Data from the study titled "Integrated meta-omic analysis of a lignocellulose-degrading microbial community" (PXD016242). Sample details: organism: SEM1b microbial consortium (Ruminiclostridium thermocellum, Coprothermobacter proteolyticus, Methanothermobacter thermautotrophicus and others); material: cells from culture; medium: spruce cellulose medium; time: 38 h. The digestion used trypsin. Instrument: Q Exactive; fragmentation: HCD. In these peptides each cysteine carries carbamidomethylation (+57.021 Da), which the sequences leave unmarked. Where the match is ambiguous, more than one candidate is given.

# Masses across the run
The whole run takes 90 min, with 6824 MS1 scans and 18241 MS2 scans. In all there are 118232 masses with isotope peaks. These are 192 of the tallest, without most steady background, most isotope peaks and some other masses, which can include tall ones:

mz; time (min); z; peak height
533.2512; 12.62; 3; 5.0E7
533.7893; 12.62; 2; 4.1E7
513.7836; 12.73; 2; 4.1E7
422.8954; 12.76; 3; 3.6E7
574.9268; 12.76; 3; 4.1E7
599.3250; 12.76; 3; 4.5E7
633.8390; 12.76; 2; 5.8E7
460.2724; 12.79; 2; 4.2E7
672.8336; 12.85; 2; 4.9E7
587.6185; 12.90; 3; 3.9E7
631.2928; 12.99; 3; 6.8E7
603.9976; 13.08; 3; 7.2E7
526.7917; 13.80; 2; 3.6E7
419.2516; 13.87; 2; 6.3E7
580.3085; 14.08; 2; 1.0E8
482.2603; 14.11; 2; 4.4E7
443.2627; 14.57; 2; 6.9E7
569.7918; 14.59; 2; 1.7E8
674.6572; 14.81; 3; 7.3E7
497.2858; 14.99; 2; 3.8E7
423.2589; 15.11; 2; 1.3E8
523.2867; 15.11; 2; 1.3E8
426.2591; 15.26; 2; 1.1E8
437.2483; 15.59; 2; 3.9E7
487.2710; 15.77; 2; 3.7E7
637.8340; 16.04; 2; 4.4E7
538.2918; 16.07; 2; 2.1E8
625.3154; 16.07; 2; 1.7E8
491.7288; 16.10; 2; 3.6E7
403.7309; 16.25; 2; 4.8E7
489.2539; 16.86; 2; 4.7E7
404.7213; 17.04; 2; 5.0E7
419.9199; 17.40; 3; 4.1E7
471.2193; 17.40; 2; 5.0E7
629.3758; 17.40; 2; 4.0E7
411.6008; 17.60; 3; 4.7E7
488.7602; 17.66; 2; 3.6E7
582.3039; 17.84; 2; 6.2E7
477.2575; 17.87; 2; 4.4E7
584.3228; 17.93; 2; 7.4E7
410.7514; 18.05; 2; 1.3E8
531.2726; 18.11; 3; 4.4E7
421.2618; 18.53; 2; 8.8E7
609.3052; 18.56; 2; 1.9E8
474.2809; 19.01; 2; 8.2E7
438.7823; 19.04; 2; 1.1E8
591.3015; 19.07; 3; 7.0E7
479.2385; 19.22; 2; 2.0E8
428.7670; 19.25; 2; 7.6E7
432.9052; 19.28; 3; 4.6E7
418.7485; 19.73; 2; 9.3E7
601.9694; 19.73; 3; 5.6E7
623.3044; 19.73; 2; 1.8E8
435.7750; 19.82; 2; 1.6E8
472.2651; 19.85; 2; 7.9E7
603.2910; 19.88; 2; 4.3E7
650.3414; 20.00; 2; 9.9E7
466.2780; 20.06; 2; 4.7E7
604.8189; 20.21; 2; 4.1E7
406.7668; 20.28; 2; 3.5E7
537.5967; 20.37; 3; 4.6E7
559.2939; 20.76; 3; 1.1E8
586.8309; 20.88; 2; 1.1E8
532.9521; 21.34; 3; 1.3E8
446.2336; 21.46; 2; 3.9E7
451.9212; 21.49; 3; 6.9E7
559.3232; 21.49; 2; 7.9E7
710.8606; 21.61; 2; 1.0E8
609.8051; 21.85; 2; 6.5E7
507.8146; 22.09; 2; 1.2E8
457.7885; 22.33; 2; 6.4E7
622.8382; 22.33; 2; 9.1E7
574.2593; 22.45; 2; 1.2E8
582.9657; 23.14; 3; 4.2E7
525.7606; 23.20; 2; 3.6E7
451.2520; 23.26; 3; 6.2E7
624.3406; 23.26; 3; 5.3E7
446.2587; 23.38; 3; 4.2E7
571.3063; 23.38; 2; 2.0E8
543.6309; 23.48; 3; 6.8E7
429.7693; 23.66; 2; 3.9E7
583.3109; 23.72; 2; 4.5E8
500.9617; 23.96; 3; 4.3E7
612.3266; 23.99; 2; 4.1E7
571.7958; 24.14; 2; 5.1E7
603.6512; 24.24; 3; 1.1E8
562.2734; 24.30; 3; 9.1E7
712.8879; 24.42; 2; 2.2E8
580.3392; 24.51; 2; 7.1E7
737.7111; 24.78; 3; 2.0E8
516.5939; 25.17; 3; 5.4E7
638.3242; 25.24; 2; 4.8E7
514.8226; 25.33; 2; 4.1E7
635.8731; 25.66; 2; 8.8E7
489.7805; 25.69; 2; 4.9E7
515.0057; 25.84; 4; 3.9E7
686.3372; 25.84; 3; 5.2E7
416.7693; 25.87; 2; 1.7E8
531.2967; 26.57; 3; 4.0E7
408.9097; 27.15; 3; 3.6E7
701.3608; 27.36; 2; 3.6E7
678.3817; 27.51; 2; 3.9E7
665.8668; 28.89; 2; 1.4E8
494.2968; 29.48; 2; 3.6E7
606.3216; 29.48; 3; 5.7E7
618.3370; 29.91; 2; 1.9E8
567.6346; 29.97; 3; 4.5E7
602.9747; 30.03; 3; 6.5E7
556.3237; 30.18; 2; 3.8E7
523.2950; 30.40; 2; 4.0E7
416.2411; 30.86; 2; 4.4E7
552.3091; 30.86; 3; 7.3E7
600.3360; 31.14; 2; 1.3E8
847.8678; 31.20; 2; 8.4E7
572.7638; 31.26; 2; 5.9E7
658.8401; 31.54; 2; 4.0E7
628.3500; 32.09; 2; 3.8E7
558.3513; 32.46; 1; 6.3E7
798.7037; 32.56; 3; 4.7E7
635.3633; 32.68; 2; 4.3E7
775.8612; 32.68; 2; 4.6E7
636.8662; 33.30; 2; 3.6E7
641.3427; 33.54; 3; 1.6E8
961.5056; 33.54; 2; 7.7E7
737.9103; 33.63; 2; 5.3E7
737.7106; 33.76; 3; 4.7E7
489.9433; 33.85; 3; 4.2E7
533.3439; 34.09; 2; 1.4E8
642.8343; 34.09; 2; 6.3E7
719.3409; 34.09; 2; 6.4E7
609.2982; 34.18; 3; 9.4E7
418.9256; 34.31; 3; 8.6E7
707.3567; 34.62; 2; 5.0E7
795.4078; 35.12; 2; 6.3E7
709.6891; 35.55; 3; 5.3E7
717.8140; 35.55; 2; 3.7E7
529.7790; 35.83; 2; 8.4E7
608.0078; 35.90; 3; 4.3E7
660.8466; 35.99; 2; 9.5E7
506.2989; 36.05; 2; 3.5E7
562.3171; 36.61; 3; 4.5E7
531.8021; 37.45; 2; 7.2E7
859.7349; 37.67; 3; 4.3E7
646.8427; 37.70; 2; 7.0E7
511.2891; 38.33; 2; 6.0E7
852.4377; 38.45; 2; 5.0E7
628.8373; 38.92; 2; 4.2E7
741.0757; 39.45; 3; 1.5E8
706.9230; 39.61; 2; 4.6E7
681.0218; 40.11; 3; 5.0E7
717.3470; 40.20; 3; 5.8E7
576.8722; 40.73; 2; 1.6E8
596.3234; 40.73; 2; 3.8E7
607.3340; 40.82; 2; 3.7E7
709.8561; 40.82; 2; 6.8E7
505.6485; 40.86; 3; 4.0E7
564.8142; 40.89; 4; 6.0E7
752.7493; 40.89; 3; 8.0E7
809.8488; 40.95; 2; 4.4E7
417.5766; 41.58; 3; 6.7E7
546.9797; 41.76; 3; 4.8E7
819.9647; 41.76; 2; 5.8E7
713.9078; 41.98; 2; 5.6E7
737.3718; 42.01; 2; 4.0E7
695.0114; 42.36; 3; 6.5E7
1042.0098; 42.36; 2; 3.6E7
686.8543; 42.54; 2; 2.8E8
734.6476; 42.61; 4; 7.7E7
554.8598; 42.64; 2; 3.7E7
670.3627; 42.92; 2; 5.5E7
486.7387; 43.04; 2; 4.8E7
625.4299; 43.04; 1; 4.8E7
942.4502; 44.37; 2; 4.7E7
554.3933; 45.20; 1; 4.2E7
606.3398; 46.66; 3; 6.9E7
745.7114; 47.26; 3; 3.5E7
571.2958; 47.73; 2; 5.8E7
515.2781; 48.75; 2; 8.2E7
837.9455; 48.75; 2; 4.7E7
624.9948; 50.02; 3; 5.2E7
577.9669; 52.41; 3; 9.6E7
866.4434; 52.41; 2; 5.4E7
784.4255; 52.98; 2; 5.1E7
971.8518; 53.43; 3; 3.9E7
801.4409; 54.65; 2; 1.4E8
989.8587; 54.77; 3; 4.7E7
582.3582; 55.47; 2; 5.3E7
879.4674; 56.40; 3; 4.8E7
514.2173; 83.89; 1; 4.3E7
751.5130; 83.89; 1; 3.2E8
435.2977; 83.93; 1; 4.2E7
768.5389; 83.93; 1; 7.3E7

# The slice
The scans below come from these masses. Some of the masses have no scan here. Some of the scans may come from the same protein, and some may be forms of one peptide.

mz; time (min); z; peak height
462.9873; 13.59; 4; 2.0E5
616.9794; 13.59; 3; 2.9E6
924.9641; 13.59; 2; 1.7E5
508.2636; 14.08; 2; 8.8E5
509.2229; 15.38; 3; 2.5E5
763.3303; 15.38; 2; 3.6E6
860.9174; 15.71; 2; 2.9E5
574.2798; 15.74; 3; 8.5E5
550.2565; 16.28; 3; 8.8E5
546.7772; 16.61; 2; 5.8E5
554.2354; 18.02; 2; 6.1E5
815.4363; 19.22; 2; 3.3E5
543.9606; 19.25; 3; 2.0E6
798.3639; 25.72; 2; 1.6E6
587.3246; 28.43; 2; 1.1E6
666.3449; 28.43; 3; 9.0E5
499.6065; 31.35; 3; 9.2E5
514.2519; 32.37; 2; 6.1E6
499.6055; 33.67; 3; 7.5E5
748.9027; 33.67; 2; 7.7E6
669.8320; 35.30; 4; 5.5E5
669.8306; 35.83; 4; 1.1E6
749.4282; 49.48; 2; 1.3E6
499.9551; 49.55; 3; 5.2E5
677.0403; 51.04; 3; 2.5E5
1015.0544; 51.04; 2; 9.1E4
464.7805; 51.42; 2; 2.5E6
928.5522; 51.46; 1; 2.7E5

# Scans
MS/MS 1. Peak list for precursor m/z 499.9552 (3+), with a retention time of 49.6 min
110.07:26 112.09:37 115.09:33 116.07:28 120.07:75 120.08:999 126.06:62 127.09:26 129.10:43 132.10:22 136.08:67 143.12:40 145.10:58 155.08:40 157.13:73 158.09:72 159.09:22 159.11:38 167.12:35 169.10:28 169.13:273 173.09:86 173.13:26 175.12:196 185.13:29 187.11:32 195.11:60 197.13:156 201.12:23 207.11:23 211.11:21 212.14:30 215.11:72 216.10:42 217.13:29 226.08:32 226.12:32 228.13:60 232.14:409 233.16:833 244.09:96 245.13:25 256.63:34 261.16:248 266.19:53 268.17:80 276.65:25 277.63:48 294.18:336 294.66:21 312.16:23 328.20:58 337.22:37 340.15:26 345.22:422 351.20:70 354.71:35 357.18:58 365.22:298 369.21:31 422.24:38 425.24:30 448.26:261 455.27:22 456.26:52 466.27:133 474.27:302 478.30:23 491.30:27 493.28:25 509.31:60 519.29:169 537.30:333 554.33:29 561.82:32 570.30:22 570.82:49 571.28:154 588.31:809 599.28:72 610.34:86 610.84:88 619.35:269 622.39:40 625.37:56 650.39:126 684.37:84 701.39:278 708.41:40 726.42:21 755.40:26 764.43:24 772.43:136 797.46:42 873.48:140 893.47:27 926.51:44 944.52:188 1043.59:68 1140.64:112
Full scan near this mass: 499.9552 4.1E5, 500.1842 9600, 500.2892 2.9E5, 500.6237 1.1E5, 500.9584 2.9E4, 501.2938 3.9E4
Call: LFPPVATALNEIGR - confident, 99%
Protein: Flavorubredoxin (SAMN05660923_02885, A0A1H3EFA0, Tepidimicrobium xylanilyticum)
Peaks accounted for: y1 = 175.12 | y2 = 232.14 | y3 = 345.22 | y4 = 474.27 | y5 = 588.31 | y5^2 = 294.66 | y6 = 701.39 | y6^2 = 351.20 | y7 = 772.43 | y8 = 873.48 | y9 = 944.52 | y10 = 1043.59 | y11 = 1140.64 | y11^2 = 570.82 | y12^2 = 619.35 | b2 = 261.16 | b4 = 455.27 | b5 = 554.33 | b6 = 625.37 | b7 = 726.42 | b8 = 797.46 | y1-NH3 = 158.09 | y2-NH3 = 215.11 | y3-NH3 = 328.20 | y4-H2O = 456.26 | y5-H2O = 570.30 | y5-NH3 = 571.28 | y6-NH3 = 684.37 | y7-NH3 = 755.40 | y9-H2O = 926.51 | y11-H2O^2 = 561.82 | y12-H2O^2 = 610.34 | b7-H2O = 708.41 | a2 = 233.16 | internal-AT-CO = 145.10 | internal-AT-H2O = 155.08 | internal-AL-CO = 157.13 | internal-PP-CO = 167.12 | internal-PV-CO = 169.13 | internal-AT = 173.09 | internal-AL = 185.13 | internal-PP = 195.11 | internal-PV = 197.13 | internal-NE-CO = 216.10 | internal-FP-CO = 217.13 | internal-NE-H2O = 226.08 | internal-LN = 228.13 | internal-NE = 244.09 | internal-FP = 245.13 | internal-PVA = 268.17 | internal-PPV = 294.18 | internal-LNE = 357.18 | internal-PPVA = 365.22 | internal-PVAT = 369.21 | internal-PPVAT = 466.27 | internal-PPVATA = 537.30 | immonium R-NH3 = 112.09 | immonium F = 120.08 | y12-H2O^2 13C = 610.84

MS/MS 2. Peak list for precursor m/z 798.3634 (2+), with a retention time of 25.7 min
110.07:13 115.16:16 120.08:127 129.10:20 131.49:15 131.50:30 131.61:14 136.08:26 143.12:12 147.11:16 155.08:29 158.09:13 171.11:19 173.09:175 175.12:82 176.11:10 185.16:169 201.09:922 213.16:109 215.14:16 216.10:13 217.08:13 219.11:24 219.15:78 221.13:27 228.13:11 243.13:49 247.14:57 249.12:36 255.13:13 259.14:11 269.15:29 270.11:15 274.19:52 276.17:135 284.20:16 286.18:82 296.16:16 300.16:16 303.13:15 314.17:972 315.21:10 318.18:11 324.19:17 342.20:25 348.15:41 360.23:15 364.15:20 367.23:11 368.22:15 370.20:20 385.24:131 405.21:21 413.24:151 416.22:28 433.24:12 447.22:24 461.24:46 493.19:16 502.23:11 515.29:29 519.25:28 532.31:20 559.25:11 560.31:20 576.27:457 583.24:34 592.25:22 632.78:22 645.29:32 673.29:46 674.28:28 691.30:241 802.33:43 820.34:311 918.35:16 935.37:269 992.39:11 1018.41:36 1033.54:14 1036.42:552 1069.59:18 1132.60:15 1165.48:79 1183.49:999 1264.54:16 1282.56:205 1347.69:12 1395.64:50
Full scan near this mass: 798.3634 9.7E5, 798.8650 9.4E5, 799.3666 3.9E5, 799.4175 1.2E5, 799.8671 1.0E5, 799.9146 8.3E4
Call: AELVFTDEN[Deamidated]GNETR - confident, 99%
Protein: Isocitrate dehydrogenase [NADP] (icd, L7VQD5, Thermoclostridium stercorarium)
Peaks accounted for: y1 = 175.12 | y2 = 276.17 | y3 = 405.21 | y4 = 519.25 | y5 = 576.27 | y6 = 691.30 | y7 = 820.34 | y8 = 935.37 | y9 = 1036.42 | y10 = 1183.49 | y10^2 = 592.25 | y11 = 1282.56 | y12 = 1395.64 | b2 = 201.09 | b3 = 314.17 | b4 = 413.24 | b5 = 560.31 | y1-NH3 = 158.09 | y2-NH3 = 259.14 | y4-NH3 = 502.23 | y5-NH3 = 559.25 | y6-H2O = 673.29 | y6-NH3 = 674.28 | y7-H2O = 802.33 | y8-NH3 = 918.35 | y9-H2O = 1018.41 | y10-H2O = 1165.48 | y10-H2O^2 = 583.24 | y11-H2O = 1264.54 | y11-H2O^2 = 632.78 | b3-H2O = 296.16 | a2 = 173.09 | a3 = 286.18 | a4 = 385.24 | a5 = 532.31 | internal-LV-CO = 185.16 | internal-LV = 213.16 | internal-EL-CO = 215.14 | internal-TD = 217.08 | internal-VF-CO = 219.15 | internal-FT-CO = 221.13 | internal-EL = 243.13 | internal-VF = 247.14 | internal-FT = 249.12 | internal-ELV-H2O = 324.19 | internal-ELV = 342.20 | internal-LVF = 360.23 | internal-FTD = 364.15 | internal-FTDE = 493.19 | immonium F = 120.08

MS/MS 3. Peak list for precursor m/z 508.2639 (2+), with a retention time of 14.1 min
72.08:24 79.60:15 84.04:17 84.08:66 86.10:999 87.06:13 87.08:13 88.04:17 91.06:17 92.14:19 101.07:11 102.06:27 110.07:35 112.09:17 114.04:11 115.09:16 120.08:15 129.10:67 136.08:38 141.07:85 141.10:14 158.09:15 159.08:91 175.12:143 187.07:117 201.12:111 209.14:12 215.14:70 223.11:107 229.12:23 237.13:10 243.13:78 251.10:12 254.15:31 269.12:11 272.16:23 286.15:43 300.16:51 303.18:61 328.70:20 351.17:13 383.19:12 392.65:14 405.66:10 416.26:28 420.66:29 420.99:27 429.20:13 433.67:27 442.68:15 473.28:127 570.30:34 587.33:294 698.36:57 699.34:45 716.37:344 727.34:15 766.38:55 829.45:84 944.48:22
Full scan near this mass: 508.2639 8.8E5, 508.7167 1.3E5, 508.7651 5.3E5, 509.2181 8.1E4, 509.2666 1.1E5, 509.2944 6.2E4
Call: ADIENGIQR - confident, 99%
Protein: DUF1911 domain-containing protein (Cthe_2826, A3DJ96, Acetivibrio thermocellus)
Peaks accounted for: y1 = 175.12 | y2 = 303.18 | y3 = 416.26 | y4 = 473.28 | y5 = 587.33 | y6 = 716.37 | y7 = 829.45 | y8 = 944.48 | b2 = 187.07 | b3 = 300.16 | b4 = 429.20 | y1-NH3 = 158.09 | y2-NH3 = 286.15 | y5-NH3 = 570.30 | y6-H2O = 698.36 | y6-NH3 = 699.34 | a2 = 159.08 | a3 = 272.16 | internal-DI-CO = 201.12 | internal-IE-CO = 215.14 | internal-DI = 229.12 | internal-IE = 243.13 | immonium E-H2O = 84.04 | immonium L/I = 86.10 | immonium N = 87.06 | immonium D = 88.04 | immonium Q = 101.07 | immonium E = 102.06 | immonium R-NH3 = 112.09

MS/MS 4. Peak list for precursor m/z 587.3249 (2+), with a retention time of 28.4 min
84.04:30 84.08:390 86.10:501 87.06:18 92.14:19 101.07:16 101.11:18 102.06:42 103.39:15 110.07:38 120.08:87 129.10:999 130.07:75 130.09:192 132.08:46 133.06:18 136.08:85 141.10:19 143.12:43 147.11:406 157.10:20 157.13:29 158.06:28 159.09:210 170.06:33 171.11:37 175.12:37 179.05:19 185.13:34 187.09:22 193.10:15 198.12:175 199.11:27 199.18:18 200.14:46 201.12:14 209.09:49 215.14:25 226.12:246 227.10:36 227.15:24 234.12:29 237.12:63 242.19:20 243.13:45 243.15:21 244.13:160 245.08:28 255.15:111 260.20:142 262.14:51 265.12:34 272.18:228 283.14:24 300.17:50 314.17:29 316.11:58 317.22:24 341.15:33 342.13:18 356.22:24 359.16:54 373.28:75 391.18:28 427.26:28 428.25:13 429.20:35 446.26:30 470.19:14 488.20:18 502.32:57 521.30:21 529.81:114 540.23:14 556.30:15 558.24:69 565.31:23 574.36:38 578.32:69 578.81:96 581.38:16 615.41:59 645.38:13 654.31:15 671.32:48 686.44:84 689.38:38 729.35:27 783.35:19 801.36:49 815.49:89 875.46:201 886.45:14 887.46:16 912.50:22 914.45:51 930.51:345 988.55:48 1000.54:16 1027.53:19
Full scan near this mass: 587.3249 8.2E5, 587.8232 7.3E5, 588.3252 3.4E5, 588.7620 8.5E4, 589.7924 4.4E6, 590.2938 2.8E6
Call: KN[Deamidated]DELEAILK - tentative, 45% or KN[Deamidated]DELEIALK - doubtful, 30%
Peaks accounted for, taking the likeliest candidate: y1 = 147.11 | y2 = 260.20 | y3 = 373.28 | y6 = 686.44 | y7 = 815.49 | y8 = 930.51 | b2 = 244.13 | b3 = 359.16 | b4 = 488.20 | b7 = 801.36 | b8 = 914.45 | b9 = 1027.53 | y1-H2O = 129.10 | y1-NH3 = 130.09 | y2-H2O = 242.19 | y8-H2O = 912.50 | b2-H2O = 226.12 | b2-NH3 = 227.10 | b3-H2O = 341.15 | b3-NH3 = 342.13 | b4-H2O = 470.19 | b7-H2O = 783.35 | a1 = 101.11 | a8 = 886.45 | p-H2O^2 = 578.32 | p-NH3^2 = 578.81 | internal-LEA = 314.17 | internal-LEAI = 427.26 | immonium E-H2O = 84.04 | immonium K-NH3 = 84.08 | immonium L/I = 86.10 | immonium E = 102.06

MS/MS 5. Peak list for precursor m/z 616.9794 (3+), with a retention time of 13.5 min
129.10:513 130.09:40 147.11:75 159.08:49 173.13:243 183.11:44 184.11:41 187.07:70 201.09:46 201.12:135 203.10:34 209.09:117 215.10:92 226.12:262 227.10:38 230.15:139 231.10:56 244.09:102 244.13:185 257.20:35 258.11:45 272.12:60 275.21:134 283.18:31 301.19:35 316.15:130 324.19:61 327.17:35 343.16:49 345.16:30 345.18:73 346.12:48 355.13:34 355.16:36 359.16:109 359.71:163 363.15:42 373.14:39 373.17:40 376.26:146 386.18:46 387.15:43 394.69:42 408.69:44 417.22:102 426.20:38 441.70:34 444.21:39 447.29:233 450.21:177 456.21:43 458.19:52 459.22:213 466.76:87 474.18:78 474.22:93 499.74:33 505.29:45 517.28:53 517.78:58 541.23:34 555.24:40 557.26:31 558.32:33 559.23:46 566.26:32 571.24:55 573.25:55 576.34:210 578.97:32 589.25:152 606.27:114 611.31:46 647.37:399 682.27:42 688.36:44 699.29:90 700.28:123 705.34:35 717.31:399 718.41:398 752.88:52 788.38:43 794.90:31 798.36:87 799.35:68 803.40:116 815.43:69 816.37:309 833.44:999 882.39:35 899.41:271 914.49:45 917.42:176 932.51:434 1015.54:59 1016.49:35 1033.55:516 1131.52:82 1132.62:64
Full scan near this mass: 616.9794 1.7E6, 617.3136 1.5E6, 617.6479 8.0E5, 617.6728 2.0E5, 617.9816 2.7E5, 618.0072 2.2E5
Call: DKTEDQVTVDAAEATKK - confident, 99%
Protein: Isocitrate dehydrogenase [NADP] (icd, L7VQD5, Thermoclostridium stercorarium)
Peaks accounted for: y1 = 147.11 | y2 = 275.21 | y3 = 376.26 | y4 = 447.29 | y5 = 576.34 | y6 = 647.37 | y6^2 = 324.19 | y7 = 718.41 | y7^2 = 359.71 | y8 = 833.44 | y8^2 = 417.22 | y9 = 932.51 | y9^2 = 466.76 | y10 = 1033.55 | y10^2 = 517.28 | y11 = 1132.62 | y13^2 = 688.36 | y14^2 = 752.88 | y15^2 = 803.40 | b2 = 244.13 | b3 = 345.18 | b4 = 474.22 | b5 = 589.25 | b6 = 717.31 | b6^2 = 359.16 | b7 = 816.37 | b7^2 = 408.69 | b8 = 917.42 | b8^2 = 459.22 | b9 = 1016.49 | b10 = 1131.52 | b10^2 = 566.26 | y1-H2O = 129.10 | y1-NH3 = 130.09 | y2-H2O = 257.20 | y5-H2O = 558.32 | y8-H2O = 815.43 | y9-H2O = 914.49 | y10-H2O = 1015.54 | b2-H2O = 226.12 | b2-NH3 = 227.10 | b3-H2O = 327.17 | b4-H2O = 456.21 | b5-H2O = 571.24 | b6-H2O = 699.29 | b6-NH3 = 700.28 | b7-H2O = 798.36 | b7-NH3 = 799.35 | b8-H2O = 899.41 | b8-H2O^2 = 450.21 | b9-H2O^2 = 499.74 | b10-H2O^2 = 557.26 | a7 = 788.38 | p-NH3^3 = 611.31 | internal-DA-CO = 159.08 | internal-VT-CO = 173.13 | internal-VT-H2O = 183.11 | internal-DA = 187.07 | internal-AE = 201.09 | internal-VT = 201.12 | internal-TE-CO = 203.10 | internal-VD = 215.10 | internal-KT = 230.15 | internal-TE = 231.10 | internal-DQ = 244.09 | internal-DAA = 258.11 | internal-AAE = 272.12 | internal-ATK-H2O = 283.18 | internal-ATK = 301.19 | internal-TVD = 316.15 | internal-DQV = 343.16 | internal-TED = 346.12 | internal-EDQ-H2O = 355.13 | internal-EDQ = 373.14 | internal-AEAT = 373.17 | internal-DAAE = 387.15 | internal-DQVT = 444.21 | internal-TEDQ = 474.18 | y10^2 13C = 517.78

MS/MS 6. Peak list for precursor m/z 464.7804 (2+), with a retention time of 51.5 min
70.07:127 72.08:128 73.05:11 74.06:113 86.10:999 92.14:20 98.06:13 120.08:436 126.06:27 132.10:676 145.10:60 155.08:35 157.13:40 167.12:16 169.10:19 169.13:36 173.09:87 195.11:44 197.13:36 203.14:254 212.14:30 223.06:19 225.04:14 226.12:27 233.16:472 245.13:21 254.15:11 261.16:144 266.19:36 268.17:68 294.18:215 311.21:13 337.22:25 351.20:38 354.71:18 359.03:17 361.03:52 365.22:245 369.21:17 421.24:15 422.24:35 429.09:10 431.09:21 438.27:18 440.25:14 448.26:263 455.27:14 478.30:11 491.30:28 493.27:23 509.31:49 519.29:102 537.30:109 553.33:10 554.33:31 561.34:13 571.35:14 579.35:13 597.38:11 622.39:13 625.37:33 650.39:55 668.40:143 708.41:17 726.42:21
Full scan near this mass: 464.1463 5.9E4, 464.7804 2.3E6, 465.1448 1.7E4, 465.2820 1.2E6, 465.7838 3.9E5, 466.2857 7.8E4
Compared with scan 1, this peptide measures about 569.30 Da lighter. Shared peaks include that scan's b2, b4, b5, b6 and b7. Moved by the same mass: scan 1's y6 to 132.10 (y1 here), y7 to 203.14 (y2 here), y11 to 571.35 (y6 here).
Call: LFPPVATAL - confident, 99%
Protein: Flavorubredoxin (SAMN05660923_02885, A0A1H3EFA0, Tepidimicrobium xylanilyticum)
Peaks accounted for: y1 = 132.10 | y2 = 203.14 | y6 = 571.35 | y7 = 668.40 | b2 = 261.16 | b4 = 455.27 | b5 = 554.33 | b6 = 625.37 | b7 = 726.42 | y6-H2O = 553.33 | y7-H2O = 650.39 | b7-H2O = 708.41 | a2 = 233.16 | a6 = 597.38 | internal-AT-CO = 145.10 | internal-AT-H2O = 155.08 | internal-PP-CO = 167.12 | internal-PV-CO = 169.13 | internal-AT = 173.09 | internal-PP = 195.11 | internal-PV = 197.13 | internal-FP = 245.13 | internal-PVA = 268.17 | internal-PPV = 294.18 | internal-PPVA = 365.22 | internal-PVAT = 369.21 | internal-PVATA = 440.25 | internal-PPVATA = 537.30 | immonium P = 70.07 | immonium V = 72.08 | immonium T = 74.06 | immonium L/I = 86.10 | immonium F = 120.08

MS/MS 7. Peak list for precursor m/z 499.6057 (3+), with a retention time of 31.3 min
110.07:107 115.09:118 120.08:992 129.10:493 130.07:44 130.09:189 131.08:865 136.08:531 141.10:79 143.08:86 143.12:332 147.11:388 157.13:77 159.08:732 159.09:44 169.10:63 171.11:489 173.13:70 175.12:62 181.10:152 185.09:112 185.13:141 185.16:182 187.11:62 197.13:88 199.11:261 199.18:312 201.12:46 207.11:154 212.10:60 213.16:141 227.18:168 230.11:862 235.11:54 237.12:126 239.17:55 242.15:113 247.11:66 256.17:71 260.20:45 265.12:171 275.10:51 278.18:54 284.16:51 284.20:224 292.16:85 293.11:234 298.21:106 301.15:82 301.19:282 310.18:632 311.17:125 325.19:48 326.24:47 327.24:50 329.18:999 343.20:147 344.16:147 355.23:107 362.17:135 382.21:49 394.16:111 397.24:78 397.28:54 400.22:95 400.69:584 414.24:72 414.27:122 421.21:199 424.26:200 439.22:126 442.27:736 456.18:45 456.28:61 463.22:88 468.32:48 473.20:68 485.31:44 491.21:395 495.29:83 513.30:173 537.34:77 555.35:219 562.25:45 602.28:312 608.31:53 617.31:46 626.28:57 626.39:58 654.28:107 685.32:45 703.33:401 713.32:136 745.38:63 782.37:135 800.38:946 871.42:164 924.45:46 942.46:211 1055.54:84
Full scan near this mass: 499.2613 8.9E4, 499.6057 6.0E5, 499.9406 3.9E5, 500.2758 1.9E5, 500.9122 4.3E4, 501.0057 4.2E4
Call: SAGIIIAAPTYEYK - confident, 99%
Protein: Flavorubredoxin (SAMN05660923_02885, A0A1H3EFA0, Tepidimicrobium xylanilyticum)
Peaks accounted for: y1 = 147.11 | y2 = 310.18 | y3 = 439.22 | y4 = 602.28 | y5 = 703.33 | y6 = 800.38 | y6^2 = 400.69 | y7 = 871.42 | y8 = 942.46 | y9 = 1055.54 | b2 = 159.08 | b4 = 329.18 | b5 = 442.27 | b6 = 555.35 | b7 = 626.39 | y1-H2O = 129.10 | y1-NH3 = 130.09 | y2-H2O = 292.16 | y3-H2O = 421.21 | y5-H2O = 685.32 | y6-H2O = 782.37 | y8-H2O = 924.45 | y8-NH3^2 = 463.22 | b4-H2O = 311.17 | b5-H2O = 424.26 | b6-H2O = 537.34 | a2 = 131.08 | a4 = 301.19 | a5 = 414.27 | internal-AA-CO = 115.09 | internal-AP-CO = 141.10 | internal-AA = 143.08 | internal-GI-CO = 143.12 | internal-IA-CO = 157.13 | internal-AP = 169.10 | internal-GI = 171.11 | internal-PT-H2O = 181.10 | internal-IA = 185.13 | internal-PT = 199.11 | internal-II-CO = 199.18 | internal-II = 227.18 | internal-TY-CO = 237.12 | internal-AGI = 242.15 | internal-TY-H2O = 247.11 | internal-IAA = 256.17 | internal-TY = 265.12 | internal-YE-H2O = 275.10 | internal-GII = 284.20 | internal-YE = 293.11 | internal-IIA = 298.21 | internal-PTY-H2O = 344.16 | internal-AGII = 355.23 | internal-PTY = 362.17 | internal-TYE = 394.16 | internal-GIII = 397.28 | internal-YEY = 456.18 | internal-PTYE = 491.21 | internal-PTYEY = 654.28 | immonium Y = 136.08

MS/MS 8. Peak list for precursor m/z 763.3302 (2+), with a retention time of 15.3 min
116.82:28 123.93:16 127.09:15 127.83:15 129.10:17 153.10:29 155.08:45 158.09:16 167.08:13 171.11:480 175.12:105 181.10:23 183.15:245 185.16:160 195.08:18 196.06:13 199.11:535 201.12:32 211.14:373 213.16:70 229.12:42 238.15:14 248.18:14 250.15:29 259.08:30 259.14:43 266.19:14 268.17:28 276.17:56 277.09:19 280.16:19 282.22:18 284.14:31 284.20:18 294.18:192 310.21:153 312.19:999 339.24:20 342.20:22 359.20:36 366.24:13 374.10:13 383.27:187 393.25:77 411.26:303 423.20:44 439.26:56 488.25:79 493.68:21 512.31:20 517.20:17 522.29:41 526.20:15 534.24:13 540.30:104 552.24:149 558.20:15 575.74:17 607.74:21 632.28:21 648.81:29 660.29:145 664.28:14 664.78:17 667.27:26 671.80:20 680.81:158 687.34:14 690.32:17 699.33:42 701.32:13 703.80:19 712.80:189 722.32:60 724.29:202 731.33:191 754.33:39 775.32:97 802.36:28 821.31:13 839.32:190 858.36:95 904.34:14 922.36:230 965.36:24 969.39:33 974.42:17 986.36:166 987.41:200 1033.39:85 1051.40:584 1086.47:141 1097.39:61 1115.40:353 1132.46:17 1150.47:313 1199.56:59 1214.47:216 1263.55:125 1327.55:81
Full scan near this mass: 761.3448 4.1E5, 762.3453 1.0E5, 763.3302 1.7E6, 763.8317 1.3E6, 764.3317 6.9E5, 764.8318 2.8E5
Call: TPLVEM[Oxidation]DGDEM[Oxidation]TR - confident, 99%
Protein: Isocitrate dehydrogenase [NADP] (icd, L7VQD5, Thermoclostridium stercorarium)
Peaks accounted for: y1 = 175.12 | y2 = 276.17 | y3 = 423.20 | y4 = 552.24 | y5 = 667.27 | y6 = 724.29 | y7 = 839.32 | y8 = 986.36 | y8^2 = 493.68 | y9 = 1115.40 | y9^2 = 558.20 | y10 = 1214.47 | y10^2 = 607.74 | y11 = 1327.55 | y11^2 = 664.28 | y12^2 = 712.80 | b2 = 199.11 | b3 = 312.19 | b4 = 411.26 | b5 = 540.30 | b6 = 687.34 | b7 = 802.36 | b9 = 974.42 | y1-NH3 = 158.09 | y2-NH3 = 259.14 | y3-CH4SO = 359.20 | y4-CH4SO = 488.25 | y4-H2O = 534.24 | y6-CH4SO = 660.29 | y7-CH4SO = 775.32 | y7-H2O = 821.31 | y8-CH4SO = 922.36 | y9-CH4SO = 1051.40 | y9-H2O = 1097.39 | y9-CH4SO^2 = 526.20 | y10-CH4SO = 1150.47 | y10-CH4SO^2 = 575.74 | y11-CH4SO = 1263.55 | y11-CH4SO^2 = 632.28 | y12-CH4SO^2 = 680.81 | y12-H2O^2 = 703.80 | b2-H2O = 181.10 | b3-H2O = 294.18 | b4-H2O = 393.25 | b5-H2O = 522.29 | a2 = 171.11 | a3 = 284.20 | a4 = 383.27 | a5 = 512.31 | p-CH4SO^2 = 731.33 | p-H2O^2 = 754.33 | internal-PL-CO = 183.15 | internal-LV-CO = 185.16 | internal-VE-CO = 201.12 | internal-PL = 211.14 | internal-LV = 213.16 | internal-VE = 229.12 | internal-EM[Oxidation]-H2O = 259.08 | internal-EM[Oxidation] = 277.09 | internal-PLV = 310.21 | internal-LVE = 342.20 | internal-PLVE = 439.26 | internal-PLVEM[Oxidation]D = 701.32 | y11^2 13C = 664.78

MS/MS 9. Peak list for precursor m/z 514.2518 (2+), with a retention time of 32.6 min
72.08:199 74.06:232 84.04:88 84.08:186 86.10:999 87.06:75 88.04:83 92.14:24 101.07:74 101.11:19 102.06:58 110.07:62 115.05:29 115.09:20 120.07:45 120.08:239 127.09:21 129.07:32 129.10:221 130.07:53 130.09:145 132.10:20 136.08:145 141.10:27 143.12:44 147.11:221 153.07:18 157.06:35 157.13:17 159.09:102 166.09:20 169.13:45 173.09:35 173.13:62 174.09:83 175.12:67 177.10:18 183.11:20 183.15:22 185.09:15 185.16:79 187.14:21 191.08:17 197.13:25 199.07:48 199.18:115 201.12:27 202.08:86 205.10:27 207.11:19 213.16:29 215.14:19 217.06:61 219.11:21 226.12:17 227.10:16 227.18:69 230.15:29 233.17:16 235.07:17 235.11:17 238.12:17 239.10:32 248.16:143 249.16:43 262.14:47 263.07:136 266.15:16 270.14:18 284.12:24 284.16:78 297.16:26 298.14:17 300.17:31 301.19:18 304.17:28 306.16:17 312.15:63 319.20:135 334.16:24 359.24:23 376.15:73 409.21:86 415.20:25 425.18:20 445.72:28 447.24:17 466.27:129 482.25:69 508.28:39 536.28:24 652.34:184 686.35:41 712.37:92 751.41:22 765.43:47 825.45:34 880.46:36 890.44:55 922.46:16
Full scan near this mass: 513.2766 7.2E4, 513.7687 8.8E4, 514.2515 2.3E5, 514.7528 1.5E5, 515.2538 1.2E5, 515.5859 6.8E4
Call: M[Oxidation]DLWFATK - confident, 99%
Protein: Isocitrate dehydrogenase [NADP] (icd, L7VQD5, Thermoclostridium stercorarium)
Peaks accounted for: y1 = 147.11 | y2 = 248.16 | y3 = 319.20 | y4 = 466.27 | y5 = 652.34 | y6 = 765.43 | y7 = 880.46 | b2 = 263.07 | b3 = 376.15 | y1-H2O = 129.10 | y1-NH3 = 130.09 | y2-H2O = 230.15 | y3-H2O = 301.19 | b2-CH4SO = 199.07 | b3-CH4SO = 312.15 | a2 = 235.07 | p-CH4SO^2 = 482.25 | internal-DLW = 415.20 | internal-LWF = 447.24 | immonium T = 74.06 | immonium K-NH3 = 84.08 | immonium L/I = 86.10 | immonium D = 88.04 | immonium K = 101.11 | immonium F = 120.08 | immonium W = 159.09

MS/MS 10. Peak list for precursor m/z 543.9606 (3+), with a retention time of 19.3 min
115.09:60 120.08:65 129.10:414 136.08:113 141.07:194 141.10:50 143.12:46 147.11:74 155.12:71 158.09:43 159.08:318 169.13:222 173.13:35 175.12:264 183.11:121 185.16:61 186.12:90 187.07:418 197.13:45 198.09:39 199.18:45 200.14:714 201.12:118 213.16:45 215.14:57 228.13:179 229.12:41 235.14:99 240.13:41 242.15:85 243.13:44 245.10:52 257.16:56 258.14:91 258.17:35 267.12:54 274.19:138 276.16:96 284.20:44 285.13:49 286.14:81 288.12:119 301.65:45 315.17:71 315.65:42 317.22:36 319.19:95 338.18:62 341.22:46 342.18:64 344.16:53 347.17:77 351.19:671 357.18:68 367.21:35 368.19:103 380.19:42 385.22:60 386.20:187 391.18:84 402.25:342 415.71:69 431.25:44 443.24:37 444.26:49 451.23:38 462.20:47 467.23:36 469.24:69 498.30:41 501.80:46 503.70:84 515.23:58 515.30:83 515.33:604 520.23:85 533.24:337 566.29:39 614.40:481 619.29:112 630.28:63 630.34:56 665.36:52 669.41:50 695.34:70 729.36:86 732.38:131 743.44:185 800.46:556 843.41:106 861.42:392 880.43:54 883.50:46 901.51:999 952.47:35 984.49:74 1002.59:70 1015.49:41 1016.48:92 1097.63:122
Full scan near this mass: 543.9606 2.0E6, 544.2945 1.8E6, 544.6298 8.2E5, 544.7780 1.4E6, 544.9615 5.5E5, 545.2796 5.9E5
Call: ADAKM[Oxidation]PVTGEVLQVR - confident, 99%
Protein: Alcohol dehydrogenase GroES domain protein (TEPIRE1_0709, L0S0S8, Tepidanaerobacter acetatoxydans)
Peaks accounted for: y1 = 175.12 | y2 = 274.19 | y3 = 402.25 | y4 = 515.33 | y4^2 = 258.17 | y5 = 614.40 | y6 = 743.44 | y7 = 800.46 | y8 = 901.51 | y10 = 1097.63 | b2 = 187.07 | b4 = 386.20 | b5 = 533.24 | b5^2 = 267.12 | b6^2 = 315.65 | b7 = 729.36 | b8^2 = 415.71 | b10 = 1016.48 | y1-NH3 = 158.09 | y2-NH3 = 257.16 | y3-NH3 = 385.22 | y4-NH3 = 498.30 | y8-H2O = 883.50 | b4-H2O = 368.19 | b5-CH4SO = 469.24 | b5-H2O = 515.23 | b6-CH4SO = 566.29 | b7-CH4SO = 665.36 | b10-CH4SO = 952.47 | a2 = 159.08 | internal-PV-CO = 169.13 | internal-VT-CO = 173.13 | internal-VT-H2O = 183.11 | internal-VL-CO = 185.16 | internal-PV = 197.13 | internal-AK = 200.14 | internal-VT = 201.12 | internal-VL = 213.16 | internal-QV = 228.13 | internal-EV = 229.12 | internal-VTG-H2O = 240.13 | internal-LQ = 242.15 | internal-M[Oxidation]P = 245.10 | internal-VTG = 258.14 | internal-GEV = 286.14 | internal-TGE = 288.12 | internal-DAK = 315.17 | internal-VLQ = 341.22 | internal-M[Oxidation]PV = 344.16 | internal-AKM[Oxidation] = 347.17 | internal-DAKM[Oxidation] = 462.20

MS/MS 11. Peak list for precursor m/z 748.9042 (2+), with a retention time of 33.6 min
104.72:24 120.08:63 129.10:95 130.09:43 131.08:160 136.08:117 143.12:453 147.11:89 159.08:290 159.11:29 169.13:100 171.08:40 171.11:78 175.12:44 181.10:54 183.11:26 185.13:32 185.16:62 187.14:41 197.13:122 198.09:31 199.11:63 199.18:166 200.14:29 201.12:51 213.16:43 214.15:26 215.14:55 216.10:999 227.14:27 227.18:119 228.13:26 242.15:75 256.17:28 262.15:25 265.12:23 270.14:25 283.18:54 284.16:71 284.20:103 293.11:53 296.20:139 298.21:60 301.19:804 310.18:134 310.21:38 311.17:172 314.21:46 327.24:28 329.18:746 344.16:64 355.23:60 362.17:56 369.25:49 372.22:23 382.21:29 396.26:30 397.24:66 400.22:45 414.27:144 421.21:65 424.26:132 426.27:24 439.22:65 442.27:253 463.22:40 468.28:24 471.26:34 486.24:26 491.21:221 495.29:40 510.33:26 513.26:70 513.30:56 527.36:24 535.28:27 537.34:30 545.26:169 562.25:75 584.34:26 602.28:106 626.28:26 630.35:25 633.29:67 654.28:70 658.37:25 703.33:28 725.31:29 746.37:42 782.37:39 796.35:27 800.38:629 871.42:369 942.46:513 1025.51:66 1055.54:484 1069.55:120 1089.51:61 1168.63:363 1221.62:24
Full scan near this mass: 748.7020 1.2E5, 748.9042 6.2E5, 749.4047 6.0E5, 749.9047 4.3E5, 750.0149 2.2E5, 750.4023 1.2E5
Same neutral mass as scan 7, at another charge, but 2 min later. Recurring here: that scan's y2, y3, y4, y5, y6, y7, y8 and y9.
Call: SAGIIIAAPTYEYK - confident, 99%
Protein: Flavorubredoxin (SAMN05660923_02885, A0A1H3EFA0, Tepidimicrobium xylanilyticum)
Peaks accounted for: y1 = 147.11 | y2 = 310.18 | y3 = 439.22 | y4 = 602.28 | y5 = 703.33 | y6 = 800.38 | y7 = 871.42 | y8 = 942.46 | y9 = 1055.54 | y10 = 1168.63 | b2 = 159.08 | b3 = 216.10 | b4 = 329.18 | b5 = 442.27 | y1-H2O = 129.10 | y1-NH3 = 130.09 | y3-H2O = 421.21 | y6-H2O = 782.37 | y8-NH3^2 = 463.22 | b3-H2O = 198.09 | b4-H2O = 311.17 | b5-H2O = 424.26 | b6-H2O = 537.34 | a2 = 131.08 | a4 = 301.19 | a5 = 414.27 | internal-GI-CO = 143.12 | internal-GI = 171.11 | internal-PT-H2O = 181.10 | internal-IA = 185.13 | internal-PT = 199.11 | internal-II-CO = 199.18 | internal-II = 227.18 | internal-AGI = 242.15 | internal-IAA = 256.17 | internal-TY = 265.12 | internal-APT = 270.14 | internal-GII = 284.20 | internal-YE = 293.11 | internal-IIA = 298.21 | internal-PTY-H2O = 344.16 | internal-AGII = 355.23 | internal-PTY = 362.17 | internal-IIAA = 369.25 | internal-PTYE = 491.21 | internal-PTYEY = 654.28 | immonium Y = 136.08

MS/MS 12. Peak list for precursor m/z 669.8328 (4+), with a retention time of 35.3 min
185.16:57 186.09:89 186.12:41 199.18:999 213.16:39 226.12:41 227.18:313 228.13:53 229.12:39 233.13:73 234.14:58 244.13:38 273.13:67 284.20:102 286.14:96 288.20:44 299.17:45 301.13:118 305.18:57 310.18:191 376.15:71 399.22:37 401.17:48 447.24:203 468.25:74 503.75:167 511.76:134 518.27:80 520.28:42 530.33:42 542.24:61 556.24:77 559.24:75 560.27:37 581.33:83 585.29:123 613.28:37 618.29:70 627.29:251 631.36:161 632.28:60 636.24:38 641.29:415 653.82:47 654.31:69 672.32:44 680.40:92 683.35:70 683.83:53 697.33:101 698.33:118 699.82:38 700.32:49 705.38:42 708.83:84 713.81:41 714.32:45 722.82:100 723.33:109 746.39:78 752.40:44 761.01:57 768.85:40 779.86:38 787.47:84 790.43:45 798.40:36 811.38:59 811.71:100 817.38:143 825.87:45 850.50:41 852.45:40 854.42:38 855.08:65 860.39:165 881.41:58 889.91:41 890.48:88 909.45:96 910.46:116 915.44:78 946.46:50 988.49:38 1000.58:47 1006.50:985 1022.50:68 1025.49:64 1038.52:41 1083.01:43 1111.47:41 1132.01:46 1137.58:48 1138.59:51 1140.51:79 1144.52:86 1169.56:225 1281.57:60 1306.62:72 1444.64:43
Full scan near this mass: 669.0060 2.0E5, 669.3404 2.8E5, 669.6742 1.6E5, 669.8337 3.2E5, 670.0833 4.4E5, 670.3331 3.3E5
Call: ILGLDDSALKNN[Deamidated]N[Deamidated]HYPYDLAHYK - tentative, 45% or ILGLDDSALKN[Deamidated]NN[Deamidated]HYPYDLAHYK - doubtful, 30% or ILGLDDSALKN[Deamidated]N[Deamidated]NHYPYDLAHYK - doubtful, 25%
Protein: DUF1911 domain-containing protein (Cthe_2826, A3DJ96, Acetivibrio thermocellus)
Peaks accounted for, taking the likeliest candidate: y2 = 310.18 | y3 = 447.24 | y4 = 518.27 | y5 = 631.36 | y6 = 746.39 | y7 = 909.45 | y8 = 1006.50 | y8^2 = 503.75 | y9 = 1169.56 | y9^2 = 585.29 | y10 = 1306.62 | y10^2 = 653.82 | y13^2 = 825.87 | y14^2 = 889.91 | y15^2 = 946.46 | y17^2 = 1025.49 | y18^2 = 1083.01 | y19^2 = 1140.51 | y21^3 = 817.38 | y22^3 = 855.08 | b2 = 227.18 | b3 = 284.20 | y8-H2O = 988.49 | y19-NH3^2 = 1132.01 | a2 = 199.18 | internal-LD = 229.12 | internal-HY-CO = 273.13 | internal-GLD = 286.14 | internal-HY = 301.13 | internal-PYD = 376.15 | internal-LGLD = 399.22 | internal-GLDD = 401.17 | internal-PYDLA = 560.27 | internal-PYDLAH = 697.33 | y10^2 13C = 654.31

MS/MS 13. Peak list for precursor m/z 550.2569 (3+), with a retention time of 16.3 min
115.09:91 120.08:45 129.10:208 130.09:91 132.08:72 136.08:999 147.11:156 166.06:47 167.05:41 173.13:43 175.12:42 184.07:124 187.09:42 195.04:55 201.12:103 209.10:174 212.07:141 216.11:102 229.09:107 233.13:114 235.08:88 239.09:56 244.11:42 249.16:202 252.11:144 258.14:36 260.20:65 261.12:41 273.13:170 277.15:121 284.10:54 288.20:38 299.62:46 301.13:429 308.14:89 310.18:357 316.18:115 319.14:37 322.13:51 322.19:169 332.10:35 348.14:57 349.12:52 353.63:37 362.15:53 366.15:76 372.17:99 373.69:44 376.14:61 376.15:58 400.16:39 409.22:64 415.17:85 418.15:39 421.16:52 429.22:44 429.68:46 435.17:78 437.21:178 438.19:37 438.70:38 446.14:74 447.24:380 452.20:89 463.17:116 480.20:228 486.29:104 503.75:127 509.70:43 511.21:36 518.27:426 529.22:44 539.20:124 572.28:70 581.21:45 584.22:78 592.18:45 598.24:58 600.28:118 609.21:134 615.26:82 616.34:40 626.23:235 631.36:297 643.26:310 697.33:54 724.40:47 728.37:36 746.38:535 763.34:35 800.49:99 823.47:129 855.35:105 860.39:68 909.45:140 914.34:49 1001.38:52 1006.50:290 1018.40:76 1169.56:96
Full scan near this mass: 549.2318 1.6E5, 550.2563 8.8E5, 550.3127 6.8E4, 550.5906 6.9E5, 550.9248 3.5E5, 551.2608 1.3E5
Call: NNNHYPYDLAHYK - leaning, 80% or NNHNYPYDLAHYK - doubtful, 15%
Protein: DUF1911 domain-containing protein (Cthe_2826, A3DJ96, Acetivibrio thermocellus), if the peptide is right
Peaks accounted for, taking the likeliest candidate: y1 = 147.11 | y2 = 310.18 | y3 = 447.24 | y4 = 518.27 | y5 = 631.36 | y5^2 = 316.18 | y6 = 746.38 | y6^2 = 373.69 | y7 = 909.45 | y8 = 1006.50 | y8^2 = 503.75 | y9 = 1169.56 | b2 = 229.09 | b4 = 480.20 | b5 = 643.26 | b5^2 = 322.13 | b8 = 1018.40 | b8^2 = 509.70 | y1-H2O = 129.10 | y1-NH3 = 130.09 | y3-H2O = 429.22 | y6-H2O = 728.37 | b2-NH3 = 212.07 | b4-NH3 = 463.17 | b5-NH3 = 626.23 | b6-NH3^2 = 362.15 | b8-NH3 = 1001.38 | a4 = 452.20 | a5 = 615.26 | internal-AH = 209.10 | internal-YP-CO = 233.13 | internal-NH = 252.11 | internal-YP = 261.12 | internal-HY-CO = 273.13 | internal-HY = 301.13 | internal-LAH = 322.19 | internal-NNH = 366.15 | internal-AHY = 372.17 | internal-PYD = 376.15 | internal-NHY = 415.17 | internal-DLAH = 437.21 | internal-NNHY = 529.22 | internal-PYDLAH = 697.33 | immonium Y = 136.08

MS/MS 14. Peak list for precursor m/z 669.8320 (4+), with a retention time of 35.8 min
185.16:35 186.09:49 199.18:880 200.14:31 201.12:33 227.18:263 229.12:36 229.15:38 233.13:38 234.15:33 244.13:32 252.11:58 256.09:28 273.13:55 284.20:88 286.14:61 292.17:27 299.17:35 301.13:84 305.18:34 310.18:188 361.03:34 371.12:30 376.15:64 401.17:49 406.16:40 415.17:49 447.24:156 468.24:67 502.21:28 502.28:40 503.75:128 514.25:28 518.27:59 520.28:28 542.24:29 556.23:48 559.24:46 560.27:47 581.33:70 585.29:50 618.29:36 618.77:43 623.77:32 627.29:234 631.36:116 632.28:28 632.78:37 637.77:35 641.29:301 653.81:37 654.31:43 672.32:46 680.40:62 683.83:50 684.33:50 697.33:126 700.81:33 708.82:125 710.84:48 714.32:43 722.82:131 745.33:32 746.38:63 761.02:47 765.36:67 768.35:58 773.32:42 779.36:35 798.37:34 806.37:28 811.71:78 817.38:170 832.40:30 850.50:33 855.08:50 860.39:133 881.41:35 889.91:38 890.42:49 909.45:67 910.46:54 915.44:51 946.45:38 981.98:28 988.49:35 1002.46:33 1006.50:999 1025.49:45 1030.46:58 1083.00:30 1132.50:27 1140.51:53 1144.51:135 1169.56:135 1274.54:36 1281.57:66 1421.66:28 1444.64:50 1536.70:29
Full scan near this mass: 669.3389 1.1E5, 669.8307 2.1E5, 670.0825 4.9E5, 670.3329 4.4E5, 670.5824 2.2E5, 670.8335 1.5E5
Call: ILGLDDSALKN[Deamidated]N[Deamidated]NHYPYDLAHYK - leaning, 80% or ILGLDDSALKN[Deamidated]NN[Deamidated]HYPYDLAHYK - doubtful, 15%
Protein: DUF1911 domain-containing protein (Cthe_2826, A3DJ96, Acetivibrio thermocellus)
Peaks accounted for, taking the likeliest candidate: y2 = 310.18 | y3 = 447.24 | y4 = 518.27 | y5 = 631.36 | y6 = 746.38 | y7 = 909.45 | y8 = 1006.50 | y8^2 = 503.75 | y9 = 1169.56 | y9^2 = 585.29 | y10^2 = 653.81 | y11^2 = 710.84 | y12^2 = 768.35 | y14^2 = 889.91 | y15^2 = 946.45 | y16^2 = 981.98 | y17^2 = 1025.49 | y18^2 = 1083.00 | y19^2 = 1140.51 | y20^3 = 798.37 | y21^3 = 817.38 | y22^3 = 855.08 | b2 = 227.18 | b3 = 284.20 | y2-H2O = 292.17 | y8-H2O = 988.49 | a2 = 199.18 | internal-LD-CO = 201.12 | internal-LD = 229.12 | internal-KN[Deamidated] = 244.13 | internal-NH = 252.11 | internal-HY-CO = 273.13 | internal-GLD = 286.14 | internal-HY = 301.13 | internal-PYD = 376.15 | internal-GLDD = 401.17 | internal-NHY = 415.17 | internal-PYDLA = 560.27 | internal-PYDLAH = 697.33 | y10^2 13C = 654.31 | y14^2 13C = 890.42

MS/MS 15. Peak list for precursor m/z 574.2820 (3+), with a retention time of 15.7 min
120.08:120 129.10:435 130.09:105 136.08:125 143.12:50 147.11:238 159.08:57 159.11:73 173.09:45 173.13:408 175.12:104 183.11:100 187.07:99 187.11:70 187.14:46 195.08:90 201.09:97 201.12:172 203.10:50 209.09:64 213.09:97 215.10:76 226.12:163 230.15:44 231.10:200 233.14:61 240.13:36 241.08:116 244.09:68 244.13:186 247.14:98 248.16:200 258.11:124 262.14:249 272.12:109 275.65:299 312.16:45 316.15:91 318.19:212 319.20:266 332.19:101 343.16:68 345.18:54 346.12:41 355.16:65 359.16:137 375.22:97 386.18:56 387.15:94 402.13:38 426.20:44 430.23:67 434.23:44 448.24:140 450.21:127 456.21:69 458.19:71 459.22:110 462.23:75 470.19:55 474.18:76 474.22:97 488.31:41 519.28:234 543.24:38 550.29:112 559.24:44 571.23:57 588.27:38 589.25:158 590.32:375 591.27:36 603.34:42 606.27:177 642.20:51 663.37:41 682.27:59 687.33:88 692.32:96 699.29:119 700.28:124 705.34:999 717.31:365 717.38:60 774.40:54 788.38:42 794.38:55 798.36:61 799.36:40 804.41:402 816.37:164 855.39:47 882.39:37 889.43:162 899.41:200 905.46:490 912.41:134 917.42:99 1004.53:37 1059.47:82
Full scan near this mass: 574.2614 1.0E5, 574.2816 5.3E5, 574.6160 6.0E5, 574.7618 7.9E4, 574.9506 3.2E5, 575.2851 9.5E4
Relative to scan 5, the neutral mass is about 128.09 Da lighter. Recurring here: scan 5's b4, b5, b6, b6^2, b7, b8, b8^2 and y1. Shifted by that mass: scan 5's y3 to 248.16 (y2 here), y4 to 319.20 (y3 here), y5 to 448.24 (y4 here), y6 to 519.28 (y5 here), y7 to 590.32 (y6 here).
Call: DKTEDQVTVDAAEATK - confident, 99%
Protein: Isocitrate dehydrogenase [NADP] (icd, L7VQD5, Thermoclostridium stercorarium)
Peaks accounted for: y1 = 147.11 | y2 = 248.16 | y3 = 319.20 | y4 = 448.24 | y5 = 519.28 | y6 = 590.32 | y7 = 705.34 | y8 = 804.41 | y9 = 905.46 | y10 = 1004.53 | b2 = 244.13 | b3 = 345.18 | b3^2 = 173.09 | b4 = 474.22 | b5 = 589.25 | b6 = 717.31 | b6^2 = 359.16 | b7 = 816.37 | b8 = 917.42 | b8^2 = 459.22 | y1-H2O = 129.10 | y1-NH3 = 130.09 | y2-H2O = 230.15 | y4-H2O = 430.23 | y7-H2O = 687.33 | b2-H2O = 226.12 | b4-H2O = 456.21 | b5-H2O = 571.23 | b6-H2O = 699.29 | b6-NH3 = 700.28 | b7-H2O = 798.36 | b7-NH3 = 799.36 | b8-H2O = 899.41 | b8-H2O^2 = 450.21 | a7 = 788.38 | a8 = 889.43 | internal-DA-CO = 159.08 | internal-VT-CO = 173.13 | internal-VT-H2O = 183.11 | internal-DA = 187.07 | internal-VD-CO = 187.11 | internal-AE = 201.09 | internal-VT = 201.12 | internal-TE-CO = 203.10 | internal-TE-H2O = 213.09 | internal-VD = 215.10 | internal-TE = 231.10 | internal-DQ = 244.09 | internal-DAA = 258.11 | internal-AAE = 272.12 | internal-TVD = 316.15 | internal-DQV = 343.16 | internal-TED = 346.12 | internal-DAAE = 387.15 | internal-TEDQ = 474.18

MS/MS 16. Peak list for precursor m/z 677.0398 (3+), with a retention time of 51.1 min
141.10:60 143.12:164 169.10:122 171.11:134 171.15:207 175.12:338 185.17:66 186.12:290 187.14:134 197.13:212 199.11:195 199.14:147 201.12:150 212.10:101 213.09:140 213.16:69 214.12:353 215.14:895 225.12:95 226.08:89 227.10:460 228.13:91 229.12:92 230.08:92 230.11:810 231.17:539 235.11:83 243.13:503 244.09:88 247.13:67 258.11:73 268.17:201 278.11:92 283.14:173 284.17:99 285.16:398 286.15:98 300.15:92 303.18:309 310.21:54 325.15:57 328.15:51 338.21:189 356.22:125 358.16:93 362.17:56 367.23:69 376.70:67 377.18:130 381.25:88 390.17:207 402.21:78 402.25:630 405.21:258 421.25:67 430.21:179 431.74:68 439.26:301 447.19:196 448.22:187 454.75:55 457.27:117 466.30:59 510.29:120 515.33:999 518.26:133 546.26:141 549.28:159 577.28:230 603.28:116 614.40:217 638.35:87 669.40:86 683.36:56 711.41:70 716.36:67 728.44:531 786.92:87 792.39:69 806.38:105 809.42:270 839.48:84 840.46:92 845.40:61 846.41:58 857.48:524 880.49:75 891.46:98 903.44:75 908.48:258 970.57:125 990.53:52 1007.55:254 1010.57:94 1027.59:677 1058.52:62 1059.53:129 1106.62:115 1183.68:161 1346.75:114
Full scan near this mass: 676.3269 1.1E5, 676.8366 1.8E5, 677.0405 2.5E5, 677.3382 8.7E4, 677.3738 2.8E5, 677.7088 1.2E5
Call: EILTPEYGVGLENVLVQR - confident, 99%
Protein: Glycogen synthase (glgA, B5YA13, Coprothermobacter proteolyticus)
Peaks accounted for: y1 = 175.12 | y2 = 303.18 | y3 = 402.25 | y4 = 515.33 | y5 = 614.40 | y6 = 728.44 | y7 = 857.48 | y8 = 970.57 | y9 = 1027.59 | y11 = 1183.68 | y12 = 1346.75 | y14^2 = 786.92 | b2 = 243.13 | b3 = 356.22 | b4 = 457.27 | b6 = 683.36 | b8 = 903.44 | b10 = 1059.53 | y2-NH3 = 286.15 | y6-NH3 = 711.41 | y7-H2O = 839.48 | y7-NH3 = 840.46 | y9-NH3 = 1010.57 | b2-H2O = 225.12 | b3-H2O = 338.21 | b4-H2O = 439.26 | a2 = 215.14 | internal-GL-CO = 143.12 | internal-GL = 171.11 | internal-VL-CO = 185.17 | internal-NV-CO = 186.12 | internal-TP = 199.11 | internal-VL = 213.16 | internal-NV = 214.12 | internal-EN-H2O = 226.08 | internal-PE = 227.10 | internal-VQ = 228.13 | internal-EN = 244.09 | internal-GLE = 300.15 | internal-TPE = 328.15 | internal-YGVG = 377.18 | internal-PEY = 390.17 | internal-PEYG = 447.19 | internal-PEYGV = 546.26 | internal-PEYGVG = 603.28

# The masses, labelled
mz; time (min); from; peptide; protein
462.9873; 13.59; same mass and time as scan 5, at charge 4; DKTEDQVTVDAAEATKK; icd
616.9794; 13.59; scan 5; DKTEDQVTVDAAEATKK; icd
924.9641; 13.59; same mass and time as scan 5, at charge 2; DKTEDQVTVDAAEATKK; icd
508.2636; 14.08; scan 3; ADIENGIQR; DUF1911 domain-containing protein (A3DJ96)
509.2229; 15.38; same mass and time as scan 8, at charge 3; TPLVEM[Oxidation]DGDEM[Oxidation]TR; icd
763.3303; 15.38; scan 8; TPLVEM[Oxidation]DGDEM[Oxidation]TR; icd
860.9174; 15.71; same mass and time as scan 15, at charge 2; DKTEDQVTVDAAEATK; icd
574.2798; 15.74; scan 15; DKTEDQVTVDAAEATK; icd
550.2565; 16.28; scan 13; NNNHYPYDLAHYK (uncertain); DUF1911 domain-containing protein (A3DJ96), if the peptide is right
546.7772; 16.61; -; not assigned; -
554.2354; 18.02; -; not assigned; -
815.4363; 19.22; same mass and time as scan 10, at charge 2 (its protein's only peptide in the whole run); ADAKM[Oxidation]PVTGEVLQVR; Alcohol dehydrogenase GroES domain protein (L0S0S8) (rests on one peptide)
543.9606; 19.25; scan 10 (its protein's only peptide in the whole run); ADAKM[Oxidation]PVTGEVLQVR; Alcohol dehydrogenase GroES domain protein (L0S0S8) (rests on one peptide)
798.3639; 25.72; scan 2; AELVFTDEN[Deamidated]GNETR; icd
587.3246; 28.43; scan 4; KN[Deamidated]DELEAILK (only a guess); -
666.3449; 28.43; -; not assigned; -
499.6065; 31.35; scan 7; SAGIIIAAPTYEYK; Flavorubredoxin (A0A1H3EFA0)
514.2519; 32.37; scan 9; M[Oxidation]DLWFATK; icd
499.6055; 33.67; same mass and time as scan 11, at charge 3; SAGIIIAAPTYEYK; Flavorubredoxin (A0A1H3EFA0)
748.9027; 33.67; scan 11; SAGIIIAAPTYEYK; Flavorubredoxin (A0A1H3EFA0)
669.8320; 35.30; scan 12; ILGLDDSALKNN[Deamidated]N[Deamidated]HYPYDLAHYK (site uncertain); DUF1911 domain-containing protein (A3DJ96)
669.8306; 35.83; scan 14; ILGLDDSALKN[Deamidated]N[Deamidated]NHYPYDLAHYK (site uncertain); DUF1911 domain-containing protein (A3DJ96)
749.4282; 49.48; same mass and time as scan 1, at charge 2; LFPPVATALNEIGR; Flavorubredoxin (A0A1H3EFA0)
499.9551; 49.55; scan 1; LFPPVATALNEIGR; Flavorubredoxin (A0A1H3EFA0)
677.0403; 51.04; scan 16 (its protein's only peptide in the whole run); EILTPEYGVGLENVLVQR; glgA (rests on one peptide)
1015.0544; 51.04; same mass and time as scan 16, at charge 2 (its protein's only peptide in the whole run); EILTPEYGVGLENVLVQR; glgA (rests on one peptide)
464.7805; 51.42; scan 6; LFPPVATAL; Flavorubredoxin (A0A1H3EFA0)
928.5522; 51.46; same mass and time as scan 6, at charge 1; LFPPVATAL; Flavorubredoxin (A0A1H3EFA0)

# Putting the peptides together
- Scans 1, 6, 7 and 11: 3 peptides of Flavorubredoxin (SAMN05660923_02885, A0A1H3EFA0, Tepidimicrobium xylanilyticum). These scans cover residues 308-335 of its 407 residues.
- Scans 2, 5, 8, 9 and 15: 5 peptides of Isocitrate dehydrogenase [NADP] (icd, L7VQD5, Thermoclostridium stercorarium). These scans cover residues 8-20, 50-66, 152-165 and 203-210 of its 404 residues.
- Scans 3, 12 and 14: 2 peptides of DUF1911 domain-containing protein (Cthe_2826, A3DJ96, Acetivibrio thermocellus). These scans cover residues 34-42 and 224-246 of its 412 residues. Scan 13 may belong here too.